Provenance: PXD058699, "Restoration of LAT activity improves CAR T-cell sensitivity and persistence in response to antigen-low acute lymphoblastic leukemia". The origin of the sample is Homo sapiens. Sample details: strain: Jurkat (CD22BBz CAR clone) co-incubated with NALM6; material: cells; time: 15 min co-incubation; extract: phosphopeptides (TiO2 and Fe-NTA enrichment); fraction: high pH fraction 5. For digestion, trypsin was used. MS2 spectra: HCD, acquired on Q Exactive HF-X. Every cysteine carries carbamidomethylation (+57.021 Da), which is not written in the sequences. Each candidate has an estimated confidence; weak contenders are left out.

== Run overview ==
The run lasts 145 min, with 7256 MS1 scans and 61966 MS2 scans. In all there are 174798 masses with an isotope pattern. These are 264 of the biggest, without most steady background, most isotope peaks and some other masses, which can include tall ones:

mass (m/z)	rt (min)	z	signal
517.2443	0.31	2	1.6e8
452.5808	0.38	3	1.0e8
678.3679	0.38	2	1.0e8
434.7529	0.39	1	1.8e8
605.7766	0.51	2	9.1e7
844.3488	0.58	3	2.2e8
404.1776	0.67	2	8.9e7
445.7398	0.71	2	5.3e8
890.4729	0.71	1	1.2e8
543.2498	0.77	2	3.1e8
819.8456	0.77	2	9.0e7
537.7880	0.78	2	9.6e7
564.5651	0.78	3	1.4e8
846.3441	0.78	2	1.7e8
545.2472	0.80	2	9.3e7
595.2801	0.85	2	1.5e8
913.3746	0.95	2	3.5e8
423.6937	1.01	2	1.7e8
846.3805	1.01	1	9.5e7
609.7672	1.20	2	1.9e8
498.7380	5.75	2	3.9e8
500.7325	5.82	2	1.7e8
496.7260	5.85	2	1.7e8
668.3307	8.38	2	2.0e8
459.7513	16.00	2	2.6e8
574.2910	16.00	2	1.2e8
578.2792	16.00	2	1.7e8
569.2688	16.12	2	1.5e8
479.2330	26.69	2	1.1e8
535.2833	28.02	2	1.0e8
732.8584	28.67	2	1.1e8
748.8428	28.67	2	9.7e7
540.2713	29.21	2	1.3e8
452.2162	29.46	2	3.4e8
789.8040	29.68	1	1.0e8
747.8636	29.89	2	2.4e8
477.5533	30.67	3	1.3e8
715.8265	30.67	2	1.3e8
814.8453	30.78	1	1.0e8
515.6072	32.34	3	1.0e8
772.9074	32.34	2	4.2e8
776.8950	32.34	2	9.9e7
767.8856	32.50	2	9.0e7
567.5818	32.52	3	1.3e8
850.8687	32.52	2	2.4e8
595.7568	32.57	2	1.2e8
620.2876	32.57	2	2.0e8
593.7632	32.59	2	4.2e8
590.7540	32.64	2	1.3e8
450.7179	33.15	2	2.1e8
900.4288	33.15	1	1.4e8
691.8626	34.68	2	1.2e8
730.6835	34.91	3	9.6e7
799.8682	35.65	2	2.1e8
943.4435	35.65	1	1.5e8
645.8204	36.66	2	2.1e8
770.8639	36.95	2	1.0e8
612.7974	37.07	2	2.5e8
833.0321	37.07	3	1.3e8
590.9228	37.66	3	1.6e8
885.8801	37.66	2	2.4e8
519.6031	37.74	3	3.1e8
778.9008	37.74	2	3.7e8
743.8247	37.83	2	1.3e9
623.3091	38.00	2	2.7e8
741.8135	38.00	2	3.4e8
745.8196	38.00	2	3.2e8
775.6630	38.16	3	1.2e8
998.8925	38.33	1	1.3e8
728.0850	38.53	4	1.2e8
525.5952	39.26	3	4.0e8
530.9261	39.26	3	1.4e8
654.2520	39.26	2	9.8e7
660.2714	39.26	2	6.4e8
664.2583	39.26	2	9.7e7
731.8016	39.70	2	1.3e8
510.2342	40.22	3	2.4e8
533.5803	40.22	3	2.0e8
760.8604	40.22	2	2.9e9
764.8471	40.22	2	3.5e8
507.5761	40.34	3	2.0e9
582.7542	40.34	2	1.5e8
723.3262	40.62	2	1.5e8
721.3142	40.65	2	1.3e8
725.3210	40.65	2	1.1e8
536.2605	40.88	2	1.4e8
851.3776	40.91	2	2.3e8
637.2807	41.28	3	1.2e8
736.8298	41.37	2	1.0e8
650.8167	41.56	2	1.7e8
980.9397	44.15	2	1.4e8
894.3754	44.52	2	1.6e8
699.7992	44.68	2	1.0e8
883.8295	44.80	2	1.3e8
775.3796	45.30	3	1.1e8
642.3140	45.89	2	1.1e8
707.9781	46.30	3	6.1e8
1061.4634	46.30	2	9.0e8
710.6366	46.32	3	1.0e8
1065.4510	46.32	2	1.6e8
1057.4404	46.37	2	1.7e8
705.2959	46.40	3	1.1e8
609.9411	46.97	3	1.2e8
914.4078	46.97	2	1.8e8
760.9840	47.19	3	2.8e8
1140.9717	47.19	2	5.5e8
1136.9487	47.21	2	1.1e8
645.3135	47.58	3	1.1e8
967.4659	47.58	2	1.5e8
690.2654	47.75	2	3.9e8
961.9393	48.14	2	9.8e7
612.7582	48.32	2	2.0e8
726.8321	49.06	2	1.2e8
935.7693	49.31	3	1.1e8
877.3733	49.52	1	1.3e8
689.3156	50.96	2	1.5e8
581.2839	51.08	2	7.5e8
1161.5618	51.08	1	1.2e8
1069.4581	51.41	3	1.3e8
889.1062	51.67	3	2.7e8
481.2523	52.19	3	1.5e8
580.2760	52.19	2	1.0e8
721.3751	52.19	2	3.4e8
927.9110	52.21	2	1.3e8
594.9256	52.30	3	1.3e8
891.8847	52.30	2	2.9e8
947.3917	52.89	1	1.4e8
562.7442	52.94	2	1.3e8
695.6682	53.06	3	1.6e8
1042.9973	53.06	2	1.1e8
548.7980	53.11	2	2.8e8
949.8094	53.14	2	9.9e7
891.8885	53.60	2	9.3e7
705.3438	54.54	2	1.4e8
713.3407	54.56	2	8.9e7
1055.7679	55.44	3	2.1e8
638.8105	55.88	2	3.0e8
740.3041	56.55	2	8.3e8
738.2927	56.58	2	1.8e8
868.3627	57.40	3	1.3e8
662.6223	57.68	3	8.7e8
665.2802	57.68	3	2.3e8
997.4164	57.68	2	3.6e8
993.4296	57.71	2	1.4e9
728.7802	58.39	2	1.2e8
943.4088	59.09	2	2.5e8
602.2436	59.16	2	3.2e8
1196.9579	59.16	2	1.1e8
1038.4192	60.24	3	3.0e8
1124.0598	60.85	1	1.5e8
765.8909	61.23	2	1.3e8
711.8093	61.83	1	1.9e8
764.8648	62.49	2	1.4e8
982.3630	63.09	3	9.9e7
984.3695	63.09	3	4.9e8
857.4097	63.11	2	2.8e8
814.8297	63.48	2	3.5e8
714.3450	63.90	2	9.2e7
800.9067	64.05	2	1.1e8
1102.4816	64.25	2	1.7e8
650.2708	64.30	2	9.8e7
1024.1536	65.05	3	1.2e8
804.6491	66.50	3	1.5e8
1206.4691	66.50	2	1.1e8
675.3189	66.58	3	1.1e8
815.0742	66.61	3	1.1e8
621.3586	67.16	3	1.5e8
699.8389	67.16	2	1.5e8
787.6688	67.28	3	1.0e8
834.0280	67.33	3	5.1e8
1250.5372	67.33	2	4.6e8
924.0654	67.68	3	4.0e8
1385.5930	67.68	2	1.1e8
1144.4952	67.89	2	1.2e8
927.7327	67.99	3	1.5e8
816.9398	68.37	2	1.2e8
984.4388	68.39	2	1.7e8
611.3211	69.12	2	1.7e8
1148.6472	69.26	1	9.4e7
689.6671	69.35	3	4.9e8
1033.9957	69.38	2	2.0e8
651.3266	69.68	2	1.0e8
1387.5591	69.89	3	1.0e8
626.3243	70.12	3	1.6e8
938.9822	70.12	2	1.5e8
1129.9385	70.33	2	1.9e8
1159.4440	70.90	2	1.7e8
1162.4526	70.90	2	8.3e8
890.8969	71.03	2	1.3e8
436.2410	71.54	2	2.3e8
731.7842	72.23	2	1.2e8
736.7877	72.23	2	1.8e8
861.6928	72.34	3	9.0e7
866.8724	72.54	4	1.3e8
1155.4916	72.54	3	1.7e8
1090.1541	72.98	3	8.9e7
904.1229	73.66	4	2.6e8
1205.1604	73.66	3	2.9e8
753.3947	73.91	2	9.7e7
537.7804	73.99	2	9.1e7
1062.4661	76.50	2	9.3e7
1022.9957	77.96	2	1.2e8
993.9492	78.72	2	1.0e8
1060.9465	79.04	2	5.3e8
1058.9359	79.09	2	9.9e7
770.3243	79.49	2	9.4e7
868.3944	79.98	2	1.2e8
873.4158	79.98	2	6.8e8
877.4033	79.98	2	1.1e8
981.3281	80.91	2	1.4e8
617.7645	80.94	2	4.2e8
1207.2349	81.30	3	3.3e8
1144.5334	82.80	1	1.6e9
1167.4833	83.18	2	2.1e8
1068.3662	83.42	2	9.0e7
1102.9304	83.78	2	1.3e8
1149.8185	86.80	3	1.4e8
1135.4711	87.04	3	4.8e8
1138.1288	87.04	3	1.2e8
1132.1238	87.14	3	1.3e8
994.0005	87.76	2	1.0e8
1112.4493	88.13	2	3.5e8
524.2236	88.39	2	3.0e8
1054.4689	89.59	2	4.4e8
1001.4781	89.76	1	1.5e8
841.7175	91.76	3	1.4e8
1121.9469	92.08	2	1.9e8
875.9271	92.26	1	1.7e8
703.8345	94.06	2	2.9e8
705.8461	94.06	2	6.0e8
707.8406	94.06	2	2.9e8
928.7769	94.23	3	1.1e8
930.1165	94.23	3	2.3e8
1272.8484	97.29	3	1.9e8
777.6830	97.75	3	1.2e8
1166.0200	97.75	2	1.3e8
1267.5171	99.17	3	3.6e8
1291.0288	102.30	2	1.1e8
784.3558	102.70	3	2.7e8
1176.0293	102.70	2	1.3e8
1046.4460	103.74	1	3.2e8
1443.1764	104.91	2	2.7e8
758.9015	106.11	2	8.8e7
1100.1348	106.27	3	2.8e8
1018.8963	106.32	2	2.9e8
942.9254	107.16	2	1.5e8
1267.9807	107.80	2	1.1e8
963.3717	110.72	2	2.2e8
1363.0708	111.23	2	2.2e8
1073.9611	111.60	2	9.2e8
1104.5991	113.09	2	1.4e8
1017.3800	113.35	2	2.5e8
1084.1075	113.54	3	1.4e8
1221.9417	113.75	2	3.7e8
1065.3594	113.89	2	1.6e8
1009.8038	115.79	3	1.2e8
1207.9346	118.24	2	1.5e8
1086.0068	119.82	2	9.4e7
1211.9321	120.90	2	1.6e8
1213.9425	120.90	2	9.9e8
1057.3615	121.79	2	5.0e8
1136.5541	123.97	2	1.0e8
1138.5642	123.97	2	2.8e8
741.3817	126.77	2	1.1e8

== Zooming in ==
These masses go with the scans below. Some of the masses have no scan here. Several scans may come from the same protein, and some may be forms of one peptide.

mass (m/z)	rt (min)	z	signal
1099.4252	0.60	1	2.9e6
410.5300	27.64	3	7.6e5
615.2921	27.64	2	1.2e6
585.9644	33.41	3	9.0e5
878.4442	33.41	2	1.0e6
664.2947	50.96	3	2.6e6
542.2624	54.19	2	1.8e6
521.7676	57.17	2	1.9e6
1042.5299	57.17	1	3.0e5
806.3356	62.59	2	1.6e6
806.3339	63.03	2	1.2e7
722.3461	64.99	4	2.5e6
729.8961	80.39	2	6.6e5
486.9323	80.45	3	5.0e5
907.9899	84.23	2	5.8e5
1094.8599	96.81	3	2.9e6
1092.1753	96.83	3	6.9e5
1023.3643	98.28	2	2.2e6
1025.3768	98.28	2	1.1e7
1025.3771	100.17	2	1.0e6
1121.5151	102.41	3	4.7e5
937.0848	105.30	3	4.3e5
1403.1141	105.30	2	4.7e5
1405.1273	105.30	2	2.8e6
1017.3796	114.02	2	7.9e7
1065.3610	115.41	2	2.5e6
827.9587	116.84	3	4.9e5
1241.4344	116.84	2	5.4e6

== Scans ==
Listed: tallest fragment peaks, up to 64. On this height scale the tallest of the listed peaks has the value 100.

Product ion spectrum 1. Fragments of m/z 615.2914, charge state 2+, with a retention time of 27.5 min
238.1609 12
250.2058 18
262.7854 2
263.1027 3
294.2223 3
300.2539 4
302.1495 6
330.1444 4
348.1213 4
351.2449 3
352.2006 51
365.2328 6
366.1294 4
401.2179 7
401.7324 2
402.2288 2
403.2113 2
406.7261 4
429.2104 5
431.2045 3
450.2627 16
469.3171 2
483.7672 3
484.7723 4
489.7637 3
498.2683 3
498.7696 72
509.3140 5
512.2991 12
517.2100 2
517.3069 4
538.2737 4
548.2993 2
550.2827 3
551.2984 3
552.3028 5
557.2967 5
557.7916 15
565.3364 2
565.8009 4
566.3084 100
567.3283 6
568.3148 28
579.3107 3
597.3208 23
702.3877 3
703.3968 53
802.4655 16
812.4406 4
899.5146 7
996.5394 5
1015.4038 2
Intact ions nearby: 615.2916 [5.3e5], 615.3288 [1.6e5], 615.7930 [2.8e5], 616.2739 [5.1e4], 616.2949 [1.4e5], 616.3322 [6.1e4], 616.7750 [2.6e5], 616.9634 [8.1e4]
Best hit: YS[+79.9663]PVHGSQLR[+6.0201]
ID confidence: 0.95
Protein: Ankyrin repeat and LEM domain-containing protein 2 (ANKLE2, Q86XL3)
Interpreted peaks:
y2	294.2223
b3-98	330.1444
y6^2	352.2006
y7^2	401.7324
b4-98	429.2104
y8^2	450.2627
y9-98^2	484.7723
y4	509.3140
precursor-98^2	566.3084
y6	703.3968
y7	802.4655
y8	899.5146

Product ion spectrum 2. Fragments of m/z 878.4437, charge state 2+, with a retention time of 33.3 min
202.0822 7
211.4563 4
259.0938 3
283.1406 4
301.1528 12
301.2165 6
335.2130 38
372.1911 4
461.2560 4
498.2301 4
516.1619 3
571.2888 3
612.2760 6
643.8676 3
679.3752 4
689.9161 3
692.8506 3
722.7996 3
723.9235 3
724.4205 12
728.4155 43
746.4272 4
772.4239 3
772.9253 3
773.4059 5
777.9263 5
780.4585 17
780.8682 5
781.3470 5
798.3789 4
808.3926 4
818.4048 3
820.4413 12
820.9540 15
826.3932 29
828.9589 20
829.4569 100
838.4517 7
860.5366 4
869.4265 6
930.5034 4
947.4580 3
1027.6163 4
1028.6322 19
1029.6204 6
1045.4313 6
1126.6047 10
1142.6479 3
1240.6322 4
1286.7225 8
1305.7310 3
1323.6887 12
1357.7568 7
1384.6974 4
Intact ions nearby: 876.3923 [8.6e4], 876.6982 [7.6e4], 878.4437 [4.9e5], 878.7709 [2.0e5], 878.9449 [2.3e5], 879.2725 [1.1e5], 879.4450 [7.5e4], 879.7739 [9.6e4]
Best hit: NSVAGSNPAK[+4.0251]PGLGS[+79.9663]PGR[+6.0201]
ID confidence: 0.99
Protein: Ankyrin repeat and LEM domain-containing protein 2 (ANKLE2, Q86XL3)
Interpreted peaks:
b2	202.0822
b3-18	283.1406
b3	301.1528
PAK[+4.0251] internal	301.2165
y3	335.2130
b4	372.1911
y5-98	461.2560
b6-18	498.2301
b7-18	612.2760
y14-98^2	643.8676
y15-98^2	679.3752
y14^2	692.8506
y8-98	728.4155
y17-98^2	772.4239
y17-98^2 iso1	772.9253
b9-17	781.3470
b9	798.3789
y8-18	808.3926
y8	826.3932
precursor-98^2	829.4569
y9-98	860.5366
precursor-18^2	869.4265
b10	930.5034
y11-98	1028.6322
y11	1126.6047
y12-98	1142.6479
y12	1240.6322
y14-98	1286.7225
b15-98	1323.6887
y15-98	1357.7568
y14	1384.6974

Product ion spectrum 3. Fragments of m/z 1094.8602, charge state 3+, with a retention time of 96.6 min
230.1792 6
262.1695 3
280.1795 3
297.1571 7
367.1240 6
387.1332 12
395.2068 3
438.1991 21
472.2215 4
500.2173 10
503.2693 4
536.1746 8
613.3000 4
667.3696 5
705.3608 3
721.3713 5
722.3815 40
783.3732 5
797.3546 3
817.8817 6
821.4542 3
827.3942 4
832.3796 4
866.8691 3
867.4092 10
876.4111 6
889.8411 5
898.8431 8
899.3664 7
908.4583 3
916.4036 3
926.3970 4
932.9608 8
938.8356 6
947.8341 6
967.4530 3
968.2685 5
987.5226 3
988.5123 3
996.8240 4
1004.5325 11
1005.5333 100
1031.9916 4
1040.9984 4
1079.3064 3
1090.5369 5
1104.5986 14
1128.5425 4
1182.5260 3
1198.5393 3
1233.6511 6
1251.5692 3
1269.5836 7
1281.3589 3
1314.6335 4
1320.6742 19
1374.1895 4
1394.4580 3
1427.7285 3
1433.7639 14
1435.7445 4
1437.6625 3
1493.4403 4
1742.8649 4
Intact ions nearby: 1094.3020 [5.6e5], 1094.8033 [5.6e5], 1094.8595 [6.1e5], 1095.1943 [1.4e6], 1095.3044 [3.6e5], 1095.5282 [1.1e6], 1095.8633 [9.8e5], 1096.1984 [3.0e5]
Best hit: VS[+79.9663]GPDPK[+4.0251]PGSNCSPAQSVLSEVPSVPTNGMAK[+4.0251]
ID confidence: 0.90
Protein: Ubiquitin-like modifier-activating enzyme 1 (UBA1, P22314)
Interpreted peaks:
PK[+4.0251] internal	230.1792
PAQ internal	297.1571
b5-98	438.1991
y10^2	503.2693
b5	536.1746
b7-98	667.3696
y7-17	705.3608
y7	722.3815
b16-98^2	783.3732
y8	821.4542
b17-18^2	866.8691
b18-98^2	876.4111
b18-18^2	916.4036
b19-98^2	932.9608
y10-18	987.5226
y10-17	988.5123
y10	1005.5333
b21-98^2	1040.9984
b22-98^2	1090.5369
y11	1104.5986
y12	1233.6511
b13-98	1269.5836
y13	1320.6742
y27^2	1374.1895
y14	1433.7639
b15-98	1437.6625

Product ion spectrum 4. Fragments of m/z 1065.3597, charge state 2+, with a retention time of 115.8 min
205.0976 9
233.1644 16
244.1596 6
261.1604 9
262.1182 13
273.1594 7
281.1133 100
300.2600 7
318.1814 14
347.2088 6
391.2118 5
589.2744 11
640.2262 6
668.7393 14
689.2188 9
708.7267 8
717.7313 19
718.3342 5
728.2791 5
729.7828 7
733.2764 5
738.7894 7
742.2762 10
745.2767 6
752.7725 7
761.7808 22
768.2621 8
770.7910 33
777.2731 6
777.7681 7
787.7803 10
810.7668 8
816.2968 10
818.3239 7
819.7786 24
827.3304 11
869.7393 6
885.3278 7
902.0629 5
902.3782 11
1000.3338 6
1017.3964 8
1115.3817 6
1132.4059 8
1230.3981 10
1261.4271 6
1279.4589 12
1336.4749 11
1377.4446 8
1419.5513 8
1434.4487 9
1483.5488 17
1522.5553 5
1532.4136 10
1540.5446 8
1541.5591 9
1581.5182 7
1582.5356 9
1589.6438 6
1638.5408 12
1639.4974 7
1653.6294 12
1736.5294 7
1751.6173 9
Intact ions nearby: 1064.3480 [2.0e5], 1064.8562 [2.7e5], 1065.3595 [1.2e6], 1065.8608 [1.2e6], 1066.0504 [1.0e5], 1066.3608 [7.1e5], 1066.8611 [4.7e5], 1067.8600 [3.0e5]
Best hit: K[+4.0251]EES[+79.9663]EES[+79.9663]DDDM[+15.9949]GFGLFD
ID confidence: 0.99
Protein: Large ribosomal subunit protein P2 (RPLP2, P05387) (or a close relative)
Interpreted peaks:
b2-18	244.1596
GFG internal	262.1182
y2	281.1133
FGL internal	318.1814
b3	391.2118
b5-98	589.2744
b11-98^2	689.2188
b12-98^2	717.7313
b6	816.2968
b14-98^2	819.7786
b7-98	885.3278
b8-98	1000.3338
b9-98	1115.3817
b10-98	1230.3981
b11-98	1377.4446
b12-98	1434.4487
b12	1532.4136
b13-98	1581.5182
b14-98	1638.5408
b14	1736.5294
b15-98	1751.6173

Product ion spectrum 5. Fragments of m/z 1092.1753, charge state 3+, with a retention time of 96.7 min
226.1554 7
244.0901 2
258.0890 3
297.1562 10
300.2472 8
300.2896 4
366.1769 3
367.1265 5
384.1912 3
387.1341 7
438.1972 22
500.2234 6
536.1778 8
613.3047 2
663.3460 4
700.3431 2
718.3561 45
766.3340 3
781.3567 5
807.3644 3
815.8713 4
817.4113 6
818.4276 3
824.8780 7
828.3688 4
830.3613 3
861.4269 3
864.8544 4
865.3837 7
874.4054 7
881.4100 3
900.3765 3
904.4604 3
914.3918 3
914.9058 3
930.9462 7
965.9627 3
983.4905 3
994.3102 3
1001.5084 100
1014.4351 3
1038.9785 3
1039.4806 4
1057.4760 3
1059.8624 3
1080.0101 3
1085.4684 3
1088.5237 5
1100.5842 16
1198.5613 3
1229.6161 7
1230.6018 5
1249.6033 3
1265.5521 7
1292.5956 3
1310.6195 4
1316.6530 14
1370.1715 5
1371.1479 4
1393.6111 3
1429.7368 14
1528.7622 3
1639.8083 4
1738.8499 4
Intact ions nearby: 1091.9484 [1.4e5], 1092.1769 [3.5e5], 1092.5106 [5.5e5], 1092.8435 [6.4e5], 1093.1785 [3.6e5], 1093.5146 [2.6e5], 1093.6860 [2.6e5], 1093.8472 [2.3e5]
Best hit: VS[+79.9663]GPDPKPGSNCSPAQSVLSEVPSVPTNGMAK
ID confidence: 0.90
Protein: Ubiquitin-like modifier-activating enzyme 1 (UBA1, P22314)
Interpreted peaks:
PK internal	226.1554
PAQ internal	297.1562
SPAQ internal	384.1912
b5-98	438.1972
b5	536.1778
b7-98	663.3460
y7-18	700.3431
y7	718.3561
b16-98^2	781.3567
y8	817.4113
b17-98^2	824.8780
b16^2	830.3613
b17-18^2	864.8544
b18-98^2	874.4054
y9	904.4604
b18-18^2	914.3918
b19-98^2	930.9462
y10-18	983.4905
y10	1001.5084
b20-18^2	1014.4351
b21-98^2	1038.9785
b21-98^2 iso1	1039.4806
y21^2	1080.0101
b22-98^2	1088.5237
y11	1100.5842
y12	1229.6161
b13-98	1265.5521
y13	1316.6530
y27^2	1370.1715
y14	1429.7368

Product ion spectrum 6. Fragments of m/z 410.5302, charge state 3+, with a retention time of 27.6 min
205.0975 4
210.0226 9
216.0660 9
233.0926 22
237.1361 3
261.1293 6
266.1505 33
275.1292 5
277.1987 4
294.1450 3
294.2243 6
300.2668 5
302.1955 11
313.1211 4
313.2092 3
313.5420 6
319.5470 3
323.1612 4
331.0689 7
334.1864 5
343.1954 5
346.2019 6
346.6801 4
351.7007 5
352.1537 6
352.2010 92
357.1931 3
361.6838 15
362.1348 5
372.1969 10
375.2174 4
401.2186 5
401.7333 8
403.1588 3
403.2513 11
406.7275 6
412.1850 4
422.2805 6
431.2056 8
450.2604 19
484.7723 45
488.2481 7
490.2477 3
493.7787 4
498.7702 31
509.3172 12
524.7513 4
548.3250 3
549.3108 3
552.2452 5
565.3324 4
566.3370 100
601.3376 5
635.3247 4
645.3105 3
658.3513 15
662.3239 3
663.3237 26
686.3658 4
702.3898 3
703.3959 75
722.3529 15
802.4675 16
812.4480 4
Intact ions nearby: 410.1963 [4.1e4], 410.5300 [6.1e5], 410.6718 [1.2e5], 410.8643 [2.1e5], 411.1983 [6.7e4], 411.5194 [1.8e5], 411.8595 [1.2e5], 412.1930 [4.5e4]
Same neutral mass as scan 1, at another charge and at about the same time. Shared peaks include scan 1's y2, y4, y6, y6^2, y7, y7^2 and y8^2.
Best hit: YS[+79.9663]PVHGSQLR[+6.0201]
ID confidence: 0.98
Protein: Ankyrin repeat and LEM domain-containing protein 2 (ANKLE2, Q86XL3)
Interpreted peaks:
b2-98	233.0926
VH internal	237.1361
y2-17	277.1987
y2	294.2243
b2	331.0689
PVH internal	334.1864
y6-18^2	343.1954
y6^2	352.2010
y7^2	401.7333
y3	422.2805
y8^2	450.2604
y9-98^2	484.7723
y4	509.3172
y9-18^2	524.7513
y5-18	548.3250
y5-17	549.3108
y5	566.3370
y6-17	686.3658
y6	703.3959
y7	802.4675

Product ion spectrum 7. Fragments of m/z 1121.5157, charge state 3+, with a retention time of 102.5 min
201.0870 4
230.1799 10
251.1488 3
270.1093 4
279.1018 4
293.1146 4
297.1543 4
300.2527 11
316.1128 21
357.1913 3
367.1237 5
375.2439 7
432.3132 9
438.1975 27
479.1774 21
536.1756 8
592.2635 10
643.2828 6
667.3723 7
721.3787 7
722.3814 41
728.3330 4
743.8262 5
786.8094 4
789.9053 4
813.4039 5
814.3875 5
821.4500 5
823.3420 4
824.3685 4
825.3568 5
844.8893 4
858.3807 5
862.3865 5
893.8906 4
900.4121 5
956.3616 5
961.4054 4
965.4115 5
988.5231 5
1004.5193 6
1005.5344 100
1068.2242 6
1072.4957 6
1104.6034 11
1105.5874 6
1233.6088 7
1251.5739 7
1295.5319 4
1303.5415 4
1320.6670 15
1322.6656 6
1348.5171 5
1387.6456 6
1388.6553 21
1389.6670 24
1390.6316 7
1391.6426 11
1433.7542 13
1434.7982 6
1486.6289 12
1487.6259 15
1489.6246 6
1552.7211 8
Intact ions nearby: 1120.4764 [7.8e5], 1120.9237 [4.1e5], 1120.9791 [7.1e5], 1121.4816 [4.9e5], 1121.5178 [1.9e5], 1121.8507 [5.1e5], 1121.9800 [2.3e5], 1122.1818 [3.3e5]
Compared with scan 3, this peptide measures about 79.97 Da heavier. Shared peaks include that scan's b5, y7, y8, y10, y11, y13 and y14.
Best hit: VS[+79.9663]GPDPK[+4.0251]PGSNCS[+79.9663]PAQSVLSEVPSVPTNGMAK[+4.0251]
ID confidence: 0.70
Lower-ranked matches: VS[+79.9663]GPDPK[+4.0251]PGSNCSPAQS[+79.9663]VLSEVPSVPTNGMAK[+4.0251] (prob. 0.10); VS[+79.9663]GPDPK[+4.0251]PGS[+79.9663]NCSPAQSVLSEVPSVPTNGMAK[+4.0251] (prob. 0.10)
Localization is not certain.
Protein: Ubiquitin-like modifier-activating enzyme 1 (UBA1, P22314)
Interpreted peaks for the first candidate:
GPD internal	270.1093
PAQ internal	297.1543
b5-98	438.1975
b5	536.1756
b7-98	667.3723
y7	722.3814
y8	821.4500
y10	1005.5344
y11	1104.6034
y13	1320.6670
y14	1433.7542

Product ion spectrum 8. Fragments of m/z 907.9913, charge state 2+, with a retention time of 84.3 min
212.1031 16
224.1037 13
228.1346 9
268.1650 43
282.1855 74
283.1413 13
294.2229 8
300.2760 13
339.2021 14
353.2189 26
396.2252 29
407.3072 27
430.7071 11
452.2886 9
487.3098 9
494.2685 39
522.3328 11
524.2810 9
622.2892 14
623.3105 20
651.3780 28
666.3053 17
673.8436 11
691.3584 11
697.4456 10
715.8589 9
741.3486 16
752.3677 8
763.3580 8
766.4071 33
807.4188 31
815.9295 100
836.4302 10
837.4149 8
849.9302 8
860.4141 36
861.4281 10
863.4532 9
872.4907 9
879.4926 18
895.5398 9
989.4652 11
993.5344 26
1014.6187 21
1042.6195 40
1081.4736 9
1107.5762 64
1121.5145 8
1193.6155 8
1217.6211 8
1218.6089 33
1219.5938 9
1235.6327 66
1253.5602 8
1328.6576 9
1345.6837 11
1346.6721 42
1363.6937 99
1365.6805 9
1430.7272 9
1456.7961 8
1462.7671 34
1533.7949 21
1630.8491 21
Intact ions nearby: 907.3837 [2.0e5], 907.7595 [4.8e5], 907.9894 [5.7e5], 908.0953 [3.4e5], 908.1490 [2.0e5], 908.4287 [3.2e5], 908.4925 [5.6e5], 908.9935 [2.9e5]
Best hit: ALPAVQQNNLDEDLIR[+6.0201]
ID confidence: 0.99
Protein: Ubiquitin-like modifier-activating enzyme 1 (UBA1, P22314)
Interpreted peaks:
VQ internal	228.1346
PAV internal	268.1650
b3	282.1855
y2	294.2229
b4	353.2189
PAVQ internal	396.2252
y3	407.3072
b5	452.2886
y4	522.3328
PAVQQ internal	524.2810
y5	651.3780
y11-17^2	673.8436
y6	766.4071
y14-17^2	807.4188
y14^2	815.9295
y7	879.4926
y8	993.5344
y9	1107.5762
y10-18	1217.6211
y10-17	1218.6089
y10	1235.6327
y11-18	1345.6837
y11-17	1346.6721
y11	1363.6937
y12	1462.7671
y13	1533.7949
y14	1630.8491

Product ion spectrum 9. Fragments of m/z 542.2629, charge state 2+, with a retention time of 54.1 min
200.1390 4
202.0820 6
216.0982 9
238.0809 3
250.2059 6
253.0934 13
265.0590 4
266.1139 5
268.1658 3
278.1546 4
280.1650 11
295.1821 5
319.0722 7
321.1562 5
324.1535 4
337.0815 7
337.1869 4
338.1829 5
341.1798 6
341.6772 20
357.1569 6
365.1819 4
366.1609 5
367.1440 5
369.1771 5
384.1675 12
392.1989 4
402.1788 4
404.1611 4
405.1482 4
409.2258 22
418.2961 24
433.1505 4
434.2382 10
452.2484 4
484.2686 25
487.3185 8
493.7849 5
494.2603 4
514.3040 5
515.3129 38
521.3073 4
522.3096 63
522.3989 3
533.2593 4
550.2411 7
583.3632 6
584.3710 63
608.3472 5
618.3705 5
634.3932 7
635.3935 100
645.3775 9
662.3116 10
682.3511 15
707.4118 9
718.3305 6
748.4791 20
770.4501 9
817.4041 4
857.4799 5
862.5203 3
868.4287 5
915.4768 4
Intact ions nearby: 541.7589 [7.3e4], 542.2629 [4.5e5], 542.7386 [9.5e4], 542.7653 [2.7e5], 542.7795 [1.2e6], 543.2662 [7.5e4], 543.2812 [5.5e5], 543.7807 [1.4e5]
Best hit: QSWPS[+79.9663]PAVK[+4.0251]
ID confidence: 0.99
Protein: Ankyrin repeat and LEM domain-containing protein 2 (ANKLE2, Q86XL3)
Interpreted peaks:
b2	216.0982
y2	250.2059
PAV internal	268.1658
y6^2	341.6772
b3-18	384.1675
b3	402.1788
y4	418.2961
PS[+79.9663]PA internal	433.1505
y5-98	487.3185
precursor-18^2	533.2593
y6-98	584.3710
y6	682.3511
y7-98	770.4501
y8-98	857.4799
y7	868.4287

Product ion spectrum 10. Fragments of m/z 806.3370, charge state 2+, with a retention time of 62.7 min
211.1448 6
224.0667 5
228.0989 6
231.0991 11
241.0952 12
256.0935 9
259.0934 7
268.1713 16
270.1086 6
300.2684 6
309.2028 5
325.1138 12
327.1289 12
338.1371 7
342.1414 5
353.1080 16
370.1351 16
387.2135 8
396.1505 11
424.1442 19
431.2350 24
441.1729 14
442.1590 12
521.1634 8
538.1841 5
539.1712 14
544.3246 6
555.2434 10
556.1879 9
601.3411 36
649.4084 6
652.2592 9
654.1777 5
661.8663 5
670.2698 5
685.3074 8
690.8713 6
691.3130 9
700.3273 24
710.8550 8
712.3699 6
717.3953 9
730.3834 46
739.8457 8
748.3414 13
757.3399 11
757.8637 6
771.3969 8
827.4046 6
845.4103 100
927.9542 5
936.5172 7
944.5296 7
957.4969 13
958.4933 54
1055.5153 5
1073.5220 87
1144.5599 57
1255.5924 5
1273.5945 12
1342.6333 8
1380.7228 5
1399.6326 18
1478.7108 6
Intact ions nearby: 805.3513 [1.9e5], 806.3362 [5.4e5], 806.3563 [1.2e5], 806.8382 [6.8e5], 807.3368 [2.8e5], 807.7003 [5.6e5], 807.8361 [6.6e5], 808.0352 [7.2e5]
Best hit: NGS[+79.9663]EADIDEGLYSR[+6.0201]
ID confidence: 0.99
Protein: Ubiquitin-like modifier-activating enzyme 1 (UBA1, P22314)
Interpreted peaks:
b3-98	241.0952
y2	268.1713
b4-98	370.1351
y3	431.2350
b5-98	441.1729
y4	544.3246
y5	601.3411
b6	654.1777
y13-98^2	700.3273
y6-18	712.3699
y6	730.3834
y7-18	827.4046
y7	845.4103
y8	958.4933
y9-18	1055.5153
y9	1073.5220
y10	1144.5599
y11-18	1255.5924
y11	1273.5945
y12-98	1342.6333
y13-98	1399.6326

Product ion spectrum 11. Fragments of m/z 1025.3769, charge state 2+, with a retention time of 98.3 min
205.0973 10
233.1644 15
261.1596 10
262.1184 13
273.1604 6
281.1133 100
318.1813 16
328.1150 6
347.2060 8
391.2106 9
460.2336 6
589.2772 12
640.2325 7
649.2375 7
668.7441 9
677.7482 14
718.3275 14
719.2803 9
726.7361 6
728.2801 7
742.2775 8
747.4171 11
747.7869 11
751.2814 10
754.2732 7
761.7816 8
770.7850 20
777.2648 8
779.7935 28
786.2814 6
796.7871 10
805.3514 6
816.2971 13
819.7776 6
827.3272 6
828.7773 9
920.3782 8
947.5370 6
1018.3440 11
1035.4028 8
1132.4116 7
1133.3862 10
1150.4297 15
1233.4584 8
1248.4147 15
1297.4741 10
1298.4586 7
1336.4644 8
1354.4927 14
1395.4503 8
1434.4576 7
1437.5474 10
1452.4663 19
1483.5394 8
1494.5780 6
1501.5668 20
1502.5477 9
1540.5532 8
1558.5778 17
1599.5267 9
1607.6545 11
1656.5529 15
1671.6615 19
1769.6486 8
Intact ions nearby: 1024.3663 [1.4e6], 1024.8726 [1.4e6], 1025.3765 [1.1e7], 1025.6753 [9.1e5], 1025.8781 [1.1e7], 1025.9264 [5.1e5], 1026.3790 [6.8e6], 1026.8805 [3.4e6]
Against scan 4, the neutral mass is about 79.97 Da lighter. The peaks in common include scan 4's b3, b6 and y2. Shifted by that mass: that scan's b12 to 1452.4663, b14 to 1656.5529.
Best hit: K[+4.0251]EES[+79.9663]EESDDDM[+15.9949]GFGLFD
ID confidence: 0.99
Protein: Large ribosomal subunit protein P2 (RPLP2, P05387) (or a close relative)
Interpreted peaks:
GF internal	205.0973
LF-28 internal	233.1644
LF internal	261.1596
GFG internal	262.1184
y2	281.1133
FGL internal	318.1813
b3	391.2106
b4-98	460.2336
b5-98	589.2772
b11-98^2	649.2375
b12-98^2	677.7482
b6-98	718.3275
b12^2	726.7361
b13-98^2	751.2814
b14-98^2	779.7935
b7-98	805.3514
b6	816.2971
b14-18^2	819.7776
b14^2	828.7773
b8-98	920.3782
b8	1018.3440
b9-98	1035.4028
b9	1133.3862
b10-98	1150.4297
b10	1248.4147
b11-98	1297.4741
b12-98	1354.4927
b11	1395.4503
b12-18	1434.4576
b12	1452.4663
b13-98	1501.5668
b14-98	1558.5778
b13	1599.5267
b14	1656.5529
b15-98	1671.6615
b15	1769.6486

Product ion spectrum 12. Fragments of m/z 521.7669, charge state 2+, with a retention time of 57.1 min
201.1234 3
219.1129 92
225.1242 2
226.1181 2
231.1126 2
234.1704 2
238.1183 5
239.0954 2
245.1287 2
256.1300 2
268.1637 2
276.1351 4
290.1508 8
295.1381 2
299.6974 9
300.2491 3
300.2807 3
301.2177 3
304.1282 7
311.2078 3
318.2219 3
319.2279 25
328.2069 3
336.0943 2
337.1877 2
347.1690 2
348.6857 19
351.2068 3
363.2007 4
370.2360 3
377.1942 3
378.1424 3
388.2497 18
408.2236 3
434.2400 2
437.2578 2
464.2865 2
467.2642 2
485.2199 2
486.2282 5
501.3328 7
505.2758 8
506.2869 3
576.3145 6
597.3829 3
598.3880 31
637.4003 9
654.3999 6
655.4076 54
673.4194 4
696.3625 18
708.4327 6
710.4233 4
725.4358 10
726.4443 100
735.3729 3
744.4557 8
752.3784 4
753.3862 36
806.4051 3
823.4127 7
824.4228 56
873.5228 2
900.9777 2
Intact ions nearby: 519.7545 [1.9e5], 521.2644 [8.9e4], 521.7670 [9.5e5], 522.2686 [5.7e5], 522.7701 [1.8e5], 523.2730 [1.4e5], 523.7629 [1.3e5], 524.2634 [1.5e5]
Best hit: AFAGPLS[+79.9663]PAK[+4.0251]
ID confidence: 0.99
Protein: Ankyrin repeat and LEM domain-containing protein 2 (ANKLE2, Q86XL3)
Interpreted peaks:
b2	219.1129
AGP internal	226.1181
GPL internal	268.1637
FAG internal	276.1351
b3	290.1508
y6-98^2	299.6974
y3-18	301.2177
y3	319.2279
y7-98^2	328.2069
S[+79.9663]PA internal	336.0943
b4	347.1690
y6^2	348.6857
y7^2	377.1942
PLS[+79.9663] internal	378.1424
y4-98	388.2497
y9-98^2	437.2578
y4	486.2282
y5-98	501.3328
y6-98	598.3880
y7-98	655.4076
y6	696.3625
y8-98	726.4443
y7-18	735.3729
y7	753.3862
y8-18	806.4051
y8	824.4228
y9-98	873.5228

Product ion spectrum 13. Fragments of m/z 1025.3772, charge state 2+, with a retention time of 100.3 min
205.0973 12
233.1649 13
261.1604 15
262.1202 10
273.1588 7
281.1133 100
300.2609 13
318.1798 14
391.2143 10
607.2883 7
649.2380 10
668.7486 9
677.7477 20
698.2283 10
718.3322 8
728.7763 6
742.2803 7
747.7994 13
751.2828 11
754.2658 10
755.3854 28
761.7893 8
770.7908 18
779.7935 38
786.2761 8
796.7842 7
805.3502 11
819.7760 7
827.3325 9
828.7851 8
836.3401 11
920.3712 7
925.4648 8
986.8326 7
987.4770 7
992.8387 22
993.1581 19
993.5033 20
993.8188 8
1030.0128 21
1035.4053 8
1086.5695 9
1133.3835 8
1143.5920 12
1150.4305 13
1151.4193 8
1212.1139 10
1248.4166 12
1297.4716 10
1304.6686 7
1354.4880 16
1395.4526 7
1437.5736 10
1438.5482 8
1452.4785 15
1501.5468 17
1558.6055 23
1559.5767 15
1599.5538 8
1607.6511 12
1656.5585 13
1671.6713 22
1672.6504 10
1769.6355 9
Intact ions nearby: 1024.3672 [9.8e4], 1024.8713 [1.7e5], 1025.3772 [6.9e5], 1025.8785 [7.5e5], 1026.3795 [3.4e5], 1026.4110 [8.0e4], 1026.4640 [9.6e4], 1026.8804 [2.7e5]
The same precursor as scan 11, but 2 min later. A modification may sit on another residue here, which would move the fragments between the two sites. The peaks in common include that scan's b10, b11, b12, b13, b14, b14^2, b15 and y2.
Best hit: K[+4.0251]EESEES[+79.9663]DDDM[+15.9949]GFGLFD
ID confidence: 0.90
Lower-ranked matches: K[+4.0251]EES[+79.9663]EESDDDM[+15.9949]GFGLFD (prob. 0.10)
Localization is not certain.
Protein: Large ribosomal subunit protein P2 (RPLP2, P05387) (or a close relative)
Interpreted peaks for the first candidate:
GF internal	205.0973
LF-28 internal	233.1649
LF internal	261.1604
GFG internal	262.1202
y2	281.1133
FGL internal	318.1798
b3	391.2143
b5	607.2883
b11-98^2	649.2380
b12-98^2	677.7477
b11^2	698.2283
b6-18	718.3322
b13-98^2	751.2828
b14-98^2	779.7935
b7-98	805.3502
b14-18^2	819.7760
b14^2	828.7851
b15-98^2	836.3401
b8-98	920.3712
b9-98	1035.4053
b9	1133.3835
b10-98	1150.4305
b10	1248.4166
b11-98	1297.4716
b12-98	1354.4880
b11	1395.4526
b12	1452.4785
b13-98	1501.5468
b14-98	1558.6055
b13	1599.5538
b14	1656.5585
b15-98	1671.6713
b15	1769.6355

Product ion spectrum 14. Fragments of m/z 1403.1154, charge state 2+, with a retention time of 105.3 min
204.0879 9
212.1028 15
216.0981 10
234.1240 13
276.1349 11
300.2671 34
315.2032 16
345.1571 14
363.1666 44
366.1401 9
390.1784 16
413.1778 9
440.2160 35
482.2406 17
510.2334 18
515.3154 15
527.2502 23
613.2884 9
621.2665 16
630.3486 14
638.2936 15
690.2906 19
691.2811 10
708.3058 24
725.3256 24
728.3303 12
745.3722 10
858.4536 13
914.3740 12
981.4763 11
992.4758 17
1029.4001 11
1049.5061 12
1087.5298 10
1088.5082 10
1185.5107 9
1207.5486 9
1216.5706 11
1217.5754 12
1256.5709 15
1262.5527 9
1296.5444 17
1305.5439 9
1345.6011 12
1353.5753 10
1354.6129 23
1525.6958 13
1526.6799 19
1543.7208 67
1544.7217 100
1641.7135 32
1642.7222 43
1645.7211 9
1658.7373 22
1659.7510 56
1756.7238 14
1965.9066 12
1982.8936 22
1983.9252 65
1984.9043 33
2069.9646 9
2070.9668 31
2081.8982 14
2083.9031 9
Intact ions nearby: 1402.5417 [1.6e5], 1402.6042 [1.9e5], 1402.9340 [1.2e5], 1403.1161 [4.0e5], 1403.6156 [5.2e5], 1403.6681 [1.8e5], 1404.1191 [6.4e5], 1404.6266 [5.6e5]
Best hit: FTNFQSPNIDPTEENDLDDSLS[+79.9663]VK
ID confidence: 0.99
Protein: Aftiphilin (AFTPH, Q6ULP2)
Interpreted peaks:
y3-98	315.2032
b3-18	345.1571
b3	363.1666
NFQ internal	390.1784
y3	413.1778
PNID internal	440.2160
a4	482.2406
b4	510.2334
y5-98	515.3154
y5	613.2884
b5-17	621.2665
y6-98	630.3486
b5	638.2936
b6-17	708.3058
b6	725.3256
y6	728.3303
y7-98	745.3722
y8-98	858.4536
b9	1049.5061
y10-98	1087.5298
y10	1185.5107
y11-98	1216.5706
y11-98 iso1	1217.5754
y11-18	1296.5444
b12-17	1345.6011
y14-98	1543.7208
y14-98 iso1	1544.7217
y14	1641.7135
y14 iso1	1642.7222
y15-98	1658.7373
y15	1756.7238
y18-98	1982.8936
y19-98	2069.9646

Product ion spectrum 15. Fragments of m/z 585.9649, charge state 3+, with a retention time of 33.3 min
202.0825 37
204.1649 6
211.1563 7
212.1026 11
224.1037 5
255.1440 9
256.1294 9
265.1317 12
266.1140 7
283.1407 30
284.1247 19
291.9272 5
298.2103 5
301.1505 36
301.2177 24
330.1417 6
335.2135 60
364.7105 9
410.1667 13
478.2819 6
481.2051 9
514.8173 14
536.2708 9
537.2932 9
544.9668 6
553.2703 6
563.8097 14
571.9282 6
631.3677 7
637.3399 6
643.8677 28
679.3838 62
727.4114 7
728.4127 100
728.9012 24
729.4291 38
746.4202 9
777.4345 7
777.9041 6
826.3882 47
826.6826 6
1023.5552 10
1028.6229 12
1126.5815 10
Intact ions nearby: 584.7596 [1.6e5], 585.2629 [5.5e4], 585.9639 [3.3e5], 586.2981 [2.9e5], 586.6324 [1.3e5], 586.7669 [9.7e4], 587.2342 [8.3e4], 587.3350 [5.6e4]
The same neutral mass as scan 2, at another charge and at about the same time. Recurring here: that scan's b2, b3, y3 and y8.
Best hit: NSVAGSNPAK[+4.0251]PGLGS[+79.9663]PGR[+6.0201]
ID confidence: 0.90
Protein: Ankyrin repeat and LEM domain-containing protein 2 (ANKLE2, Q86XL3)
Interpreted peaks:
b2	202.0825
AK[+4.0251] internal	204.1649
NP internal	212.1026
b3-18	283.1407
b3-17	284.1247
b3	301.1505
PAK[+4.0251] internal	301.2177
AGSN internal	330.1417
y3	335.2135
y8-98^2	364.7105
y11-98^2	514.8173
y11^2	563.8097
y7-98	631.3677
y14-98^2	643.8677
y15-98^2	679.3838
y8-98	728.4127
y16^2	777.9041
y8	826.3882
y11-98	1028.6229

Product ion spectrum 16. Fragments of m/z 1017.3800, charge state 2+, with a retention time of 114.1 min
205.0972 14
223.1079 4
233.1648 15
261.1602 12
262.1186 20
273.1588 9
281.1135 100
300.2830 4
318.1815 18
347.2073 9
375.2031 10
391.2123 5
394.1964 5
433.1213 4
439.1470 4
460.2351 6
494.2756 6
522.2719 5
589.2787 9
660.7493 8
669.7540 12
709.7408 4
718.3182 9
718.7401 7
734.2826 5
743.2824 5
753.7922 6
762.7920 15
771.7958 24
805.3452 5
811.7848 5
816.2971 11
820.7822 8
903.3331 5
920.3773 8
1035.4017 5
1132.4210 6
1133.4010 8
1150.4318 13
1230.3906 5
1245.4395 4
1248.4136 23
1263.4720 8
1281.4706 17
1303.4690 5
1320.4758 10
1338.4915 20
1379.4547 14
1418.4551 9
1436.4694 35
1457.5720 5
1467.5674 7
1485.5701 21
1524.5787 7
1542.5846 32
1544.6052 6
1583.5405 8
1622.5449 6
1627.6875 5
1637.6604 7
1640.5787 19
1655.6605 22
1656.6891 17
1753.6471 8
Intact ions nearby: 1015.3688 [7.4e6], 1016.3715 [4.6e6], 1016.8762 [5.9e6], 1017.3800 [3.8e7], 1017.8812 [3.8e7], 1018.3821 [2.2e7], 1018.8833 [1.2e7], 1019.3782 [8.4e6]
Against scan 11, this peptide measures about 15.99 Da lighter. Recurring here: that scan's b3, b6, b9, b10 and y2. Shifted by that mass, divided by the ion's charge: that scan's b11 to 1379.4547, b12 to 1436.4694, b12^2 to 718.7401, b13 to 1583.5405, b14 to 1640.5787.
Best hit: K[+4.0251]EES[+79.9663]EESDDDMGFGLFD
ID confidence: 0.99
Protein: Large ribosomal subunit protein P2 (RPLP2, P05387) (or a close relative)
Interpreted peaks:
GF internal	205.0972
LF-28 internal	233.1648
LF internal	261.1602
GFG internal	262.1186
y2	281.1135
FGL internal	318.1815
GFGL internal	375.2031
b3	391.2123
y3	394.1964
SDDD internal	433.1213
b4-98	460.2351
b5-98	589.2787
b12-98^2	669.7540
b12-18^2	709.7408
b6-98	718.3182
b12^2	718.7401
b13-98^2	743.2824
b14-98^2	771.7958
b7-98	805.3452
b14-18^2	811.7848
b6	816.2971
b14^2	820.7822
b7	903.3331
b8-98	920.3773
b9-98	1035.4017
b9	1133.4010
b10-98	1150.4318
b10-18	1230.3906
b10	1248.4136
b11-98	1281.4706
b12-98	1338.4915
b11	1379.4547
b12-18	1418.4551
b12	1436.4694
b13-98	1485.5701
b14-98	1542.5846
b13	1583.5405
b14-18	1622.5449
b14	1640.5787
b15-98	1655.6605
b15	1753.6471

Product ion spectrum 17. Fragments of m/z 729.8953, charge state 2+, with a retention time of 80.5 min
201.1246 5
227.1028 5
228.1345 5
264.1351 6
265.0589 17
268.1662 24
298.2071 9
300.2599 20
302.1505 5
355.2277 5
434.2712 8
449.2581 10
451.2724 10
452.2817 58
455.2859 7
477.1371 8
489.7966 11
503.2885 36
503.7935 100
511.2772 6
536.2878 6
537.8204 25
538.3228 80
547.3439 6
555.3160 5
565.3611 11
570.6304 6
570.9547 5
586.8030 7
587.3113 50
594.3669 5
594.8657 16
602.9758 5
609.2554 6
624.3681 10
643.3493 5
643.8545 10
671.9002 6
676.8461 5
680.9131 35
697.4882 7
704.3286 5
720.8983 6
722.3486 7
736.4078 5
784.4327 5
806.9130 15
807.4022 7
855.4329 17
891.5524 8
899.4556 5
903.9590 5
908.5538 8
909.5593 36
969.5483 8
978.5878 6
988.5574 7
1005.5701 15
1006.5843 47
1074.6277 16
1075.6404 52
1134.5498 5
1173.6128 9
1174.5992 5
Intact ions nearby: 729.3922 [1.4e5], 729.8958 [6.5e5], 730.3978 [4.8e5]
Best hit: ATLPS[+79.9663]PDK[+4.0251]LPGFK[+4.0251]
ID confidence: 0.99
Protein: Ubiquitin-like modifier-activating enzyme 1 (UBA1, P22314)
Interpreted peaks:
PS[+79.9663] internal	265.0589
b3-18	268.1662
y2	298.2071
PGF internal	302.1505
y3	355.2277
y4-18	434.2712
y4	452.2817
y8^2	455.2859
PS[+79.9663]PD internal	477.1371
y9-98^2	489.7966
b10-98^2	503.7935
y10-98^2	538.3228
y5	565.3611
y10^2	587.3113
y11-98^2	594.8657
PS[+79.9663]PDK[+4.0251] internal	609.2554
y11^2	643.8545
precursor-98^2	680.9131
y6	697.4882
precursor-18^2	720.8983
y8-18	891.5524
y8	909.5593
y9-98	978.5878
b10-98	1006.5843
y10-98	1075.6404
y10	1173.6128

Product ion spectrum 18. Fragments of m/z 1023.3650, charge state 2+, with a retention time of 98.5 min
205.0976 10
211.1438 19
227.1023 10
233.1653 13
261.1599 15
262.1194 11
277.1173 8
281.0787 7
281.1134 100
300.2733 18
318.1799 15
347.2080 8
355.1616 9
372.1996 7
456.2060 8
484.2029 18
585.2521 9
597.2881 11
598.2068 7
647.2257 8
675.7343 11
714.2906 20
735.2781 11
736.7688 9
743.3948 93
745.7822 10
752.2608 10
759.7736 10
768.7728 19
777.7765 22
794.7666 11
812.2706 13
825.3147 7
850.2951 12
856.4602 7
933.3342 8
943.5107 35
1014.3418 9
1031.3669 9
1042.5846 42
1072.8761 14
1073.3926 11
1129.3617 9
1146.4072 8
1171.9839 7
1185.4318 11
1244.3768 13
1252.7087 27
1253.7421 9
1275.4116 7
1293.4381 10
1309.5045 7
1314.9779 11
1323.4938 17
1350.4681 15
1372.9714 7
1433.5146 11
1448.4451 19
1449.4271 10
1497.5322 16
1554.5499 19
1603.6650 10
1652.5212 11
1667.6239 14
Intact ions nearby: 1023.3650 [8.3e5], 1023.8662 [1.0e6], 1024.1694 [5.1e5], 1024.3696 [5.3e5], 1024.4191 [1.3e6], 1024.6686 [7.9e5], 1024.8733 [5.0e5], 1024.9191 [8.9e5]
Compared with scan 11, this peptide measures about 4.02 Da lighter. Recurring here: that scan's y2. Shifted by that mass: that scan's b6 to 812.2706, b8 to 1014.3418, b9 to 1129.3617, b10 to 1244.3768, b12 to 1448.4451.
Best hit: KEES[+79.9663]EESDDDM[+15.9949]GFGLFD
ID confidence: 0.99
Protein: Large ribosomal subunit protein P2 (RPLP2, P05387) (or a close relative)
Interpreted peaks:
GFG internal	262.1194
y2	281.1134
FGL internal	318.1799
b4-98	456.2060
b5-98	585.2521
b11-98^2	647.2257
b12-98^2	675.7343
b6-98	714.2906
b14-98^2	777.7765
b6	812.2706
b8	1014.3418
b9-98	1031.3669
b9	1129.3617
b10-98	1146.4072
b10	1244.3768
b11-98	1293.4381
b12-98	1350.4681
b12	1448.4451
b13-98	1497.5322
b14-98	1554.5499
b14	1652.5212
b15-98	1667.6239

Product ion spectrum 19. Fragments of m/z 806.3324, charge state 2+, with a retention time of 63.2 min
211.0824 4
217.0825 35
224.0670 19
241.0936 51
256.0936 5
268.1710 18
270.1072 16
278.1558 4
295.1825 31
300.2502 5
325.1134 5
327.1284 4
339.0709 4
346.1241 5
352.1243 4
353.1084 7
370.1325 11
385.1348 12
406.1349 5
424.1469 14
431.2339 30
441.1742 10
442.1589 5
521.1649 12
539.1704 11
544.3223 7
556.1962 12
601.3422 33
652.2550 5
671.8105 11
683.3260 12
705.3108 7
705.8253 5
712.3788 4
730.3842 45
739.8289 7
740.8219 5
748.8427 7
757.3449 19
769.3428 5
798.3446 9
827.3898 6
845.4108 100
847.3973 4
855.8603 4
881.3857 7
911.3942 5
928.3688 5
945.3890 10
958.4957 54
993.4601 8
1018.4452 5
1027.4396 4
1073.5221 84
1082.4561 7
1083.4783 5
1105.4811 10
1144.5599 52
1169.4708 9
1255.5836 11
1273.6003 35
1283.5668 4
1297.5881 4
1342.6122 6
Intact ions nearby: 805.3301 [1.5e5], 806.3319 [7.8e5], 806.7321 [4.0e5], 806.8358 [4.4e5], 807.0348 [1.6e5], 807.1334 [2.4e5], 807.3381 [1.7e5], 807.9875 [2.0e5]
The same precursor as scan 10. Recurring here: that scan's y4, y5, y6, y7, y8, y9, y10 and y11.
Best hit: NGS[+79.9663]EADIDEGLYSR[+6.0201]
ID confidence: 0.99
Protein: Ubiquitin-like modifier-activating enzyme 1 (UBA1, P22314)
Interpreted peaks:
b3-98	241.0936
y2	268.1710
b3	339.0709
b4-98	370.1325
y3	431.2339
b5-98	441.1742
y4	544.3223
b6-98	556.1962
y5	601.3422
y12-98^2	671.8105
y6-18	712.3788
y6	730.3842
precursor-98^2	757.3449
y7	845.4108
y8	958.4957
y9	1073.5221
y10	1144.5599
y11-18	1255.5836
y11	1273.6003
y12-98	1342.6122

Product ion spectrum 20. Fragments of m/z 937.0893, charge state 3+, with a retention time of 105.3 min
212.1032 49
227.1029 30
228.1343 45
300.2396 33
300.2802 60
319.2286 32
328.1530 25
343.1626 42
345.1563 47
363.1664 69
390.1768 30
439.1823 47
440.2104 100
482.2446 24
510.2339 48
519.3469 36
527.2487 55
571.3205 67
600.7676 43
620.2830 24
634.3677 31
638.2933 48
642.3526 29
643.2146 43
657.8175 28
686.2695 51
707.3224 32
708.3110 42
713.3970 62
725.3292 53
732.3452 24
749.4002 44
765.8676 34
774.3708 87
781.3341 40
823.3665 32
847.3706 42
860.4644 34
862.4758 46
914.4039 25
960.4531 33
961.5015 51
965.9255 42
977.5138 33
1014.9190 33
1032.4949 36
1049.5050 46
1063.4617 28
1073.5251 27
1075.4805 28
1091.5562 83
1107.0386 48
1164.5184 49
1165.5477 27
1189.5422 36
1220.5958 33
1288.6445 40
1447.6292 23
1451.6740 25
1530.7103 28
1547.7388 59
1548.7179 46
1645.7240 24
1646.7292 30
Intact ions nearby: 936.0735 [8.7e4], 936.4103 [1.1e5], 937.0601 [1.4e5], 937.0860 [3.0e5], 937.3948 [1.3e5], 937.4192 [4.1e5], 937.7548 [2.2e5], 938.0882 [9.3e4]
Relative to scan 14, the neutral mass is about 4.03 Da heavier. Recurring here: scan 14's b3, b4, b5, b6 and b9. Shifted by that mass: scan 14's y6 to 732.3452, y10 to 1189.5422, y14 to 1645.7240.
Best hit: FTNFQSPNIDPTEENDLDDSLS[+79.9663]VK[+4.0251]
ID confidence: 0.95
Lower-ranked matches: FTNFQSPNIDPTEENDLDDS[+79.9663]LSVK[+4.0251] (prob. 0.05)
Localization is not certain.
Protein: Aftiphilin (AFTPH, Q6ULP2)
Interpreted peaks for the first candidate:
PN internal	212.1032
NI internal	228.1343
y3-98	319.2286
PTE internal	328.1530
NID internal	343.1626
b3-18	345.1563
b3	363.1664
NFQ internal	390.1768
PNID internal	440.2104
b4	510.2339
y5-98	519.3469
b5-18	620.2830
y6-98	634.3677
b5	638.2933
b6-18	707.3224
b6-17	708.3110
b6	725.3292
y6	732.3452
y7-98	749.4002
y14-98^2	774.3708
y14^2	823.3665
y7	847.3706
y8-98	862.4758
y8	960.4531
y9-98	977.5138
b9-17	1032.4949
b9	1049.5050
y9	1075.4805
y10-98	1091.5562
b10	1164.5184
y10	1189.5422
y11-98	1220.5958
y12	1447.6292
y14-98	1547.7388
y14	1645.7240
y14 iso1	1646.7292

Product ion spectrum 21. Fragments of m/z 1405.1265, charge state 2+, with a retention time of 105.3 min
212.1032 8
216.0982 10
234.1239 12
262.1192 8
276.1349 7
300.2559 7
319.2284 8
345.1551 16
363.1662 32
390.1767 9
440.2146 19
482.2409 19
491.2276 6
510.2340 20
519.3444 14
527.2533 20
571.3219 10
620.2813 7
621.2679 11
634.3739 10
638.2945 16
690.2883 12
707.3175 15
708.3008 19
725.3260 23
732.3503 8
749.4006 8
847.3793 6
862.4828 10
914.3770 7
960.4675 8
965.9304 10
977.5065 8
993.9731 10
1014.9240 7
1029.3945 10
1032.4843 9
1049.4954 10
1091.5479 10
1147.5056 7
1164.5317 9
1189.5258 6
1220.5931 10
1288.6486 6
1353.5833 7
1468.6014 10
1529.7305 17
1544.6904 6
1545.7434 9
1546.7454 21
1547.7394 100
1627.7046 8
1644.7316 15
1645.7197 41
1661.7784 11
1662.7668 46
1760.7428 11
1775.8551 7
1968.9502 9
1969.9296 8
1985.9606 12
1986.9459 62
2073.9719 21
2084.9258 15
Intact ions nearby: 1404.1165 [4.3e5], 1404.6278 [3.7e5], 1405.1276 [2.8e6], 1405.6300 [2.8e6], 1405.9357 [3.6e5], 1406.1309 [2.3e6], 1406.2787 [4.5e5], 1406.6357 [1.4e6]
The same neutral mass as scan 20, at another charge and at about the same time. Recurring here: scan 20's b6, b9, b10, y6, y7, y8, y10 and y14.
Best hit: FTNFQSPNIDPTEENDLDDSLS[+79.9663]VK[+4.0251]
ID confidence: 0.90
Lower-ranked matches: FTNFQSPNIDPTEENDLDDS[+79.9663]LSVK[+4.0251] (prob. 0.10)
Localization is not certain.
Protein: Aftiphilin (AFTPH, Q6ULP2)
Interpreted peaks for the first candidate:
PN internal	212.1032
TN internal	216.0982
NF-28 internal	234.1239
NF internal	262.1192
FQ internal	276.1349
y3-98	319.2284
b3-18	345.1551
b3	363.1662
NFQ internal	390.1767
PNID internal	440.2146
a4	482.2409
TNFQ internal	491.2276
b4	510.2340
y5-98	519.3444
b5-18	620.2813
b5-17	621.2679
y6-98	634.3739
b5	638.2945
b6-18	707.3175
b6-17	708.3008
b6	725.3260
y6	732.3503
y7-98	749.4006
y7	847.3793
y8-98	862.4828
y8	960.4675
y9-98	977.5065
y18-98^2	993.9731
b9-17	1032.4843
b9	1049.4954
y10-98	1091.5479
b10-17	1147.5056
b10	1164.5317
y10	1189.5258
y11-98	1220.5931
y14-98	1547.7394
y14-18	1627.7046
y14	1645.7197
y15-98	1662.7668
y15	1760.7428
y16-98	1775.8551
y18-98	1986.9459
y19-98	2073.9719
y18	2084.9258

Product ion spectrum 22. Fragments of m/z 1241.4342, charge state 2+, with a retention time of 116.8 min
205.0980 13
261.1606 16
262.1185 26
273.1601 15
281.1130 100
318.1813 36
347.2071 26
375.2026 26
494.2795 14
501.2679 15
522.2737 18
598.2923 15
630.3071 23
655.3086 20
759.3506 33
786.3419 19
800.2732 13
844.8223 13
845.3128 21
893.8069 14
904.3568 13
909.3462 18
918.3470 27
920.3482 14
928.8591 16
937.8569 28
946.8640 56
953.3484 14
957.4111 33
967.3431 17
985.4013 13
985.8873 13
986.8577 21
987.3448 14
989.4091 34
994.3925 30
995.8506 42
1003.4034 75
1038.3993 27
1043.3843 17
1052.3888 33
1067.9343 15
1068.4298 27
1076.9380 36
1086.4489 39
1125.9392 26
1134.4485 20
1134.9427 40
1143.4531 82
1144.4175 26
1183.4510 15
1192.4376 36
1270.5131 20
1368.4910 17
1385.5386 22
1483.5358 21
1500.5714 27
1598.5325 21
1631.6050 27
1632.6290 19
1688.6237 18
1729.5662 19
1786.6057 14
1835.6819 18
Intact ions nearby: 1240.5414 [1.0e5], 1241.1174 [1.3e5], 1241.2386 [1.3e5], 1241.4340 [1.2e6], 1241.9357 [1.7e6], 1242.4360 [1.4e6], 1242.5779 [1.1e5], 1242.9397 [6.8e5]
Best hit: DEKKEES[+79.9663]EES[+79.9663]DDDMGFGLFD
ID confidence: 0.99
Protein: Large ribosomal subunit protein P2 (RPLP2, P05387)
Interpreted peaks:
GFG internal	262.1185
y2	281.1130
FGL internal	318.1813
GFGL internal	375.2026
b4	501.2679
y5	598.2923
b5	630.3071
y6	655.3086
b6	759.3506
y7	786.3419
b15-98^2	893.8069
b8-98	957.4111
b16-98^2	967.3431
b17-98^2	995.8506
b18-98^2	1052.3888
b9-98	1086.4489
b19-98^2	1125.9392
y19-98^2	1134.9427
precursor-98^2	1192.4376
b11-98	1368.4910
b12-98	1483.5358
b13-98	1598.5325
b14-98	1729.5662
b15-98	1786.6057

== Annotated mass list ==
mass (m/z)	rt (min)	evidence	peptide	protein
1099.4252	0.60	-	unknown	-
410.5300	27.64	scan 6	YS[+79.9663]PVHGSQLR[+6.0201]	ANKLE2
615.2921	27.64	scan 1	YS[+79.9663]PVHGSQLR[+6.0201]	ANKLE2
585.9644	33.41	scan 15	NSVAGSNPAK[+4.0251]PGLGS[+79.9663]PGR[+6.0201]	ANKLE2
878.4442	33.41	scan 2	NSVAGSNPAK[+4.0251]PGLGS[+79.9663]PGR[+6.0201]	ANKLE2
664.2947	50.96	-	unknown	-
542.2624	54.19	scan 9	QSWPS[+79.9663]PAVK[+4.0251]	ANKLE2
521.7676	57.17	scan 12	AFAGPLS[+79.9663]PAK[+4.0251]	ANKLE2
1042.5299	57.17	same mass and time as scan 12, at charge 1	AFAGPLS[+79.9663]PAK[+4.0251]	ANKLE2
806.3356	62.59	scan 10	NGS[+79.9663]EADIDEGLYSR[+6.0201]	UBA1
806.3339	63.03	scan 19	NGS[+79.9663]EADIDEGLYSR[+6.0201]	UBA1
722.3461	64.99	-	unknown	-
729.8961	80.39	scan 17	ATLPS[+79.9663]PDK[+4.0251]LPGFK[+4.0251]	UBA1
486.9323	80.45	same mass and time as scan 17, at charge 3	ATLPS[+79.9663]PDK[+4.0251]LPGFK[+4.0251]	UBA1
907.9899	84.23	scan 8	ALPAVQQNNLDEDLIR[+6.0201]	UBA1
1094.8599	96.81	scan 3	VS[+79.9663]GPDPK[+4.0251]PGSNCSPAQSVLSEVPSVPTNGMAK[+4.0251]	UBA1
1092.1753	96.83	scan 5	VS[+79.9663]GPDPKPGSNCSPAQSVLSEVPSVPTNGMAK	UBA1
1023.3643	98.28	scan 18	KEES[+79.9663]EESDDDM[+15.9949]GFGLFD	RPLP2 (or a close relative)
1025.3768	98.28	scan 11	K[+4.0251]EES[+79.9663]EESDDDM[+15.9949]GFGLFD	RPLP2 (or a close relative)
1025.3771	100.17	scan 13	K[+4.0251]EESEES[+79.9663]DDDM[+15.9949]GFGLFD (site uncertain)	RPLP2 (or a close relative)
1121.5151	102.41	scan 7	VS[+79.9663]GPDPK[+4.0251]PGSNCS[+79.9663]PAQSVLSEVPSVPTNGMAK[+4.0251] (site uncertain)	UBA1
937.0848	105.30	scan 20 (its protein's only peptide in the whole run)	FTNFQSPNIDPTEENDLDDSLS[+79.9663]VK[+4.0251] (site uncertain)	AFTPH (rests on one peptide)
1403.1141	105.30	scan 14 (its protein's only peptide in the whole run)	FTNFQSPNIDPTEENDLDDSLS[+79.9663]VK	AFTPH (rests on one peptide)
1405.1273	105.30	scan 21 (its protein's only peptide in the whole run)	FTNFQSPNIDPTEENDLDDSLS[+79.9663]VK[+4.0251] (site uncertain)	AFTPH (rests on one peptide)
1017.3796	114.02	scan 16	K[+4.0251]EES[+79.9663]EESDDDMGFGLFD	RPLP2 (or a close relative)
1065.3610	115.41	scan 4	K[+4.0251]EES[+79.9663]EES[+79.9663]DDDM[+15.9949]GFGLFD	RPLP2 (or a close relative)
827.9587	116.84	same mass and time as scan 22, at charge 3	DEKKEES[+79.9663]EES[+79.9663]DDDMGFGLFD	RPLP2
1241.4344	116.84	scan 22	DEKKEES[+79.9663]EES[+79.9663]DDDMGFGLFD	RPLP2

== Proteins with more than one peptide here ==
- Scans 1, 2, 6, 9, 12 and 15: 4 peptides of Ankyrin repeat and LEM domain-containing protein 2 (ANKLE2, Q86XL3). These scans cover residues 522-531, 871-879 and 900-927 of its 938 residues.
- Scans 3, 5, 7, 8, 10, 17 and 19: 4 peptides of Ubiquitin-like modifier-activating enzyme 1 (UBA1, P22314). These scans cover residues 12-57, 369-384 and 831-843 of its 1058 residues.
- Scans 4, 11, 13, 16, 18 and 22: 2 peptides of Large ribosomal subunit protein P2 (RPLP2, P05387). These scans cover residues 96-115 of its 115 residues. 1 of the peptides could also come from a close relative.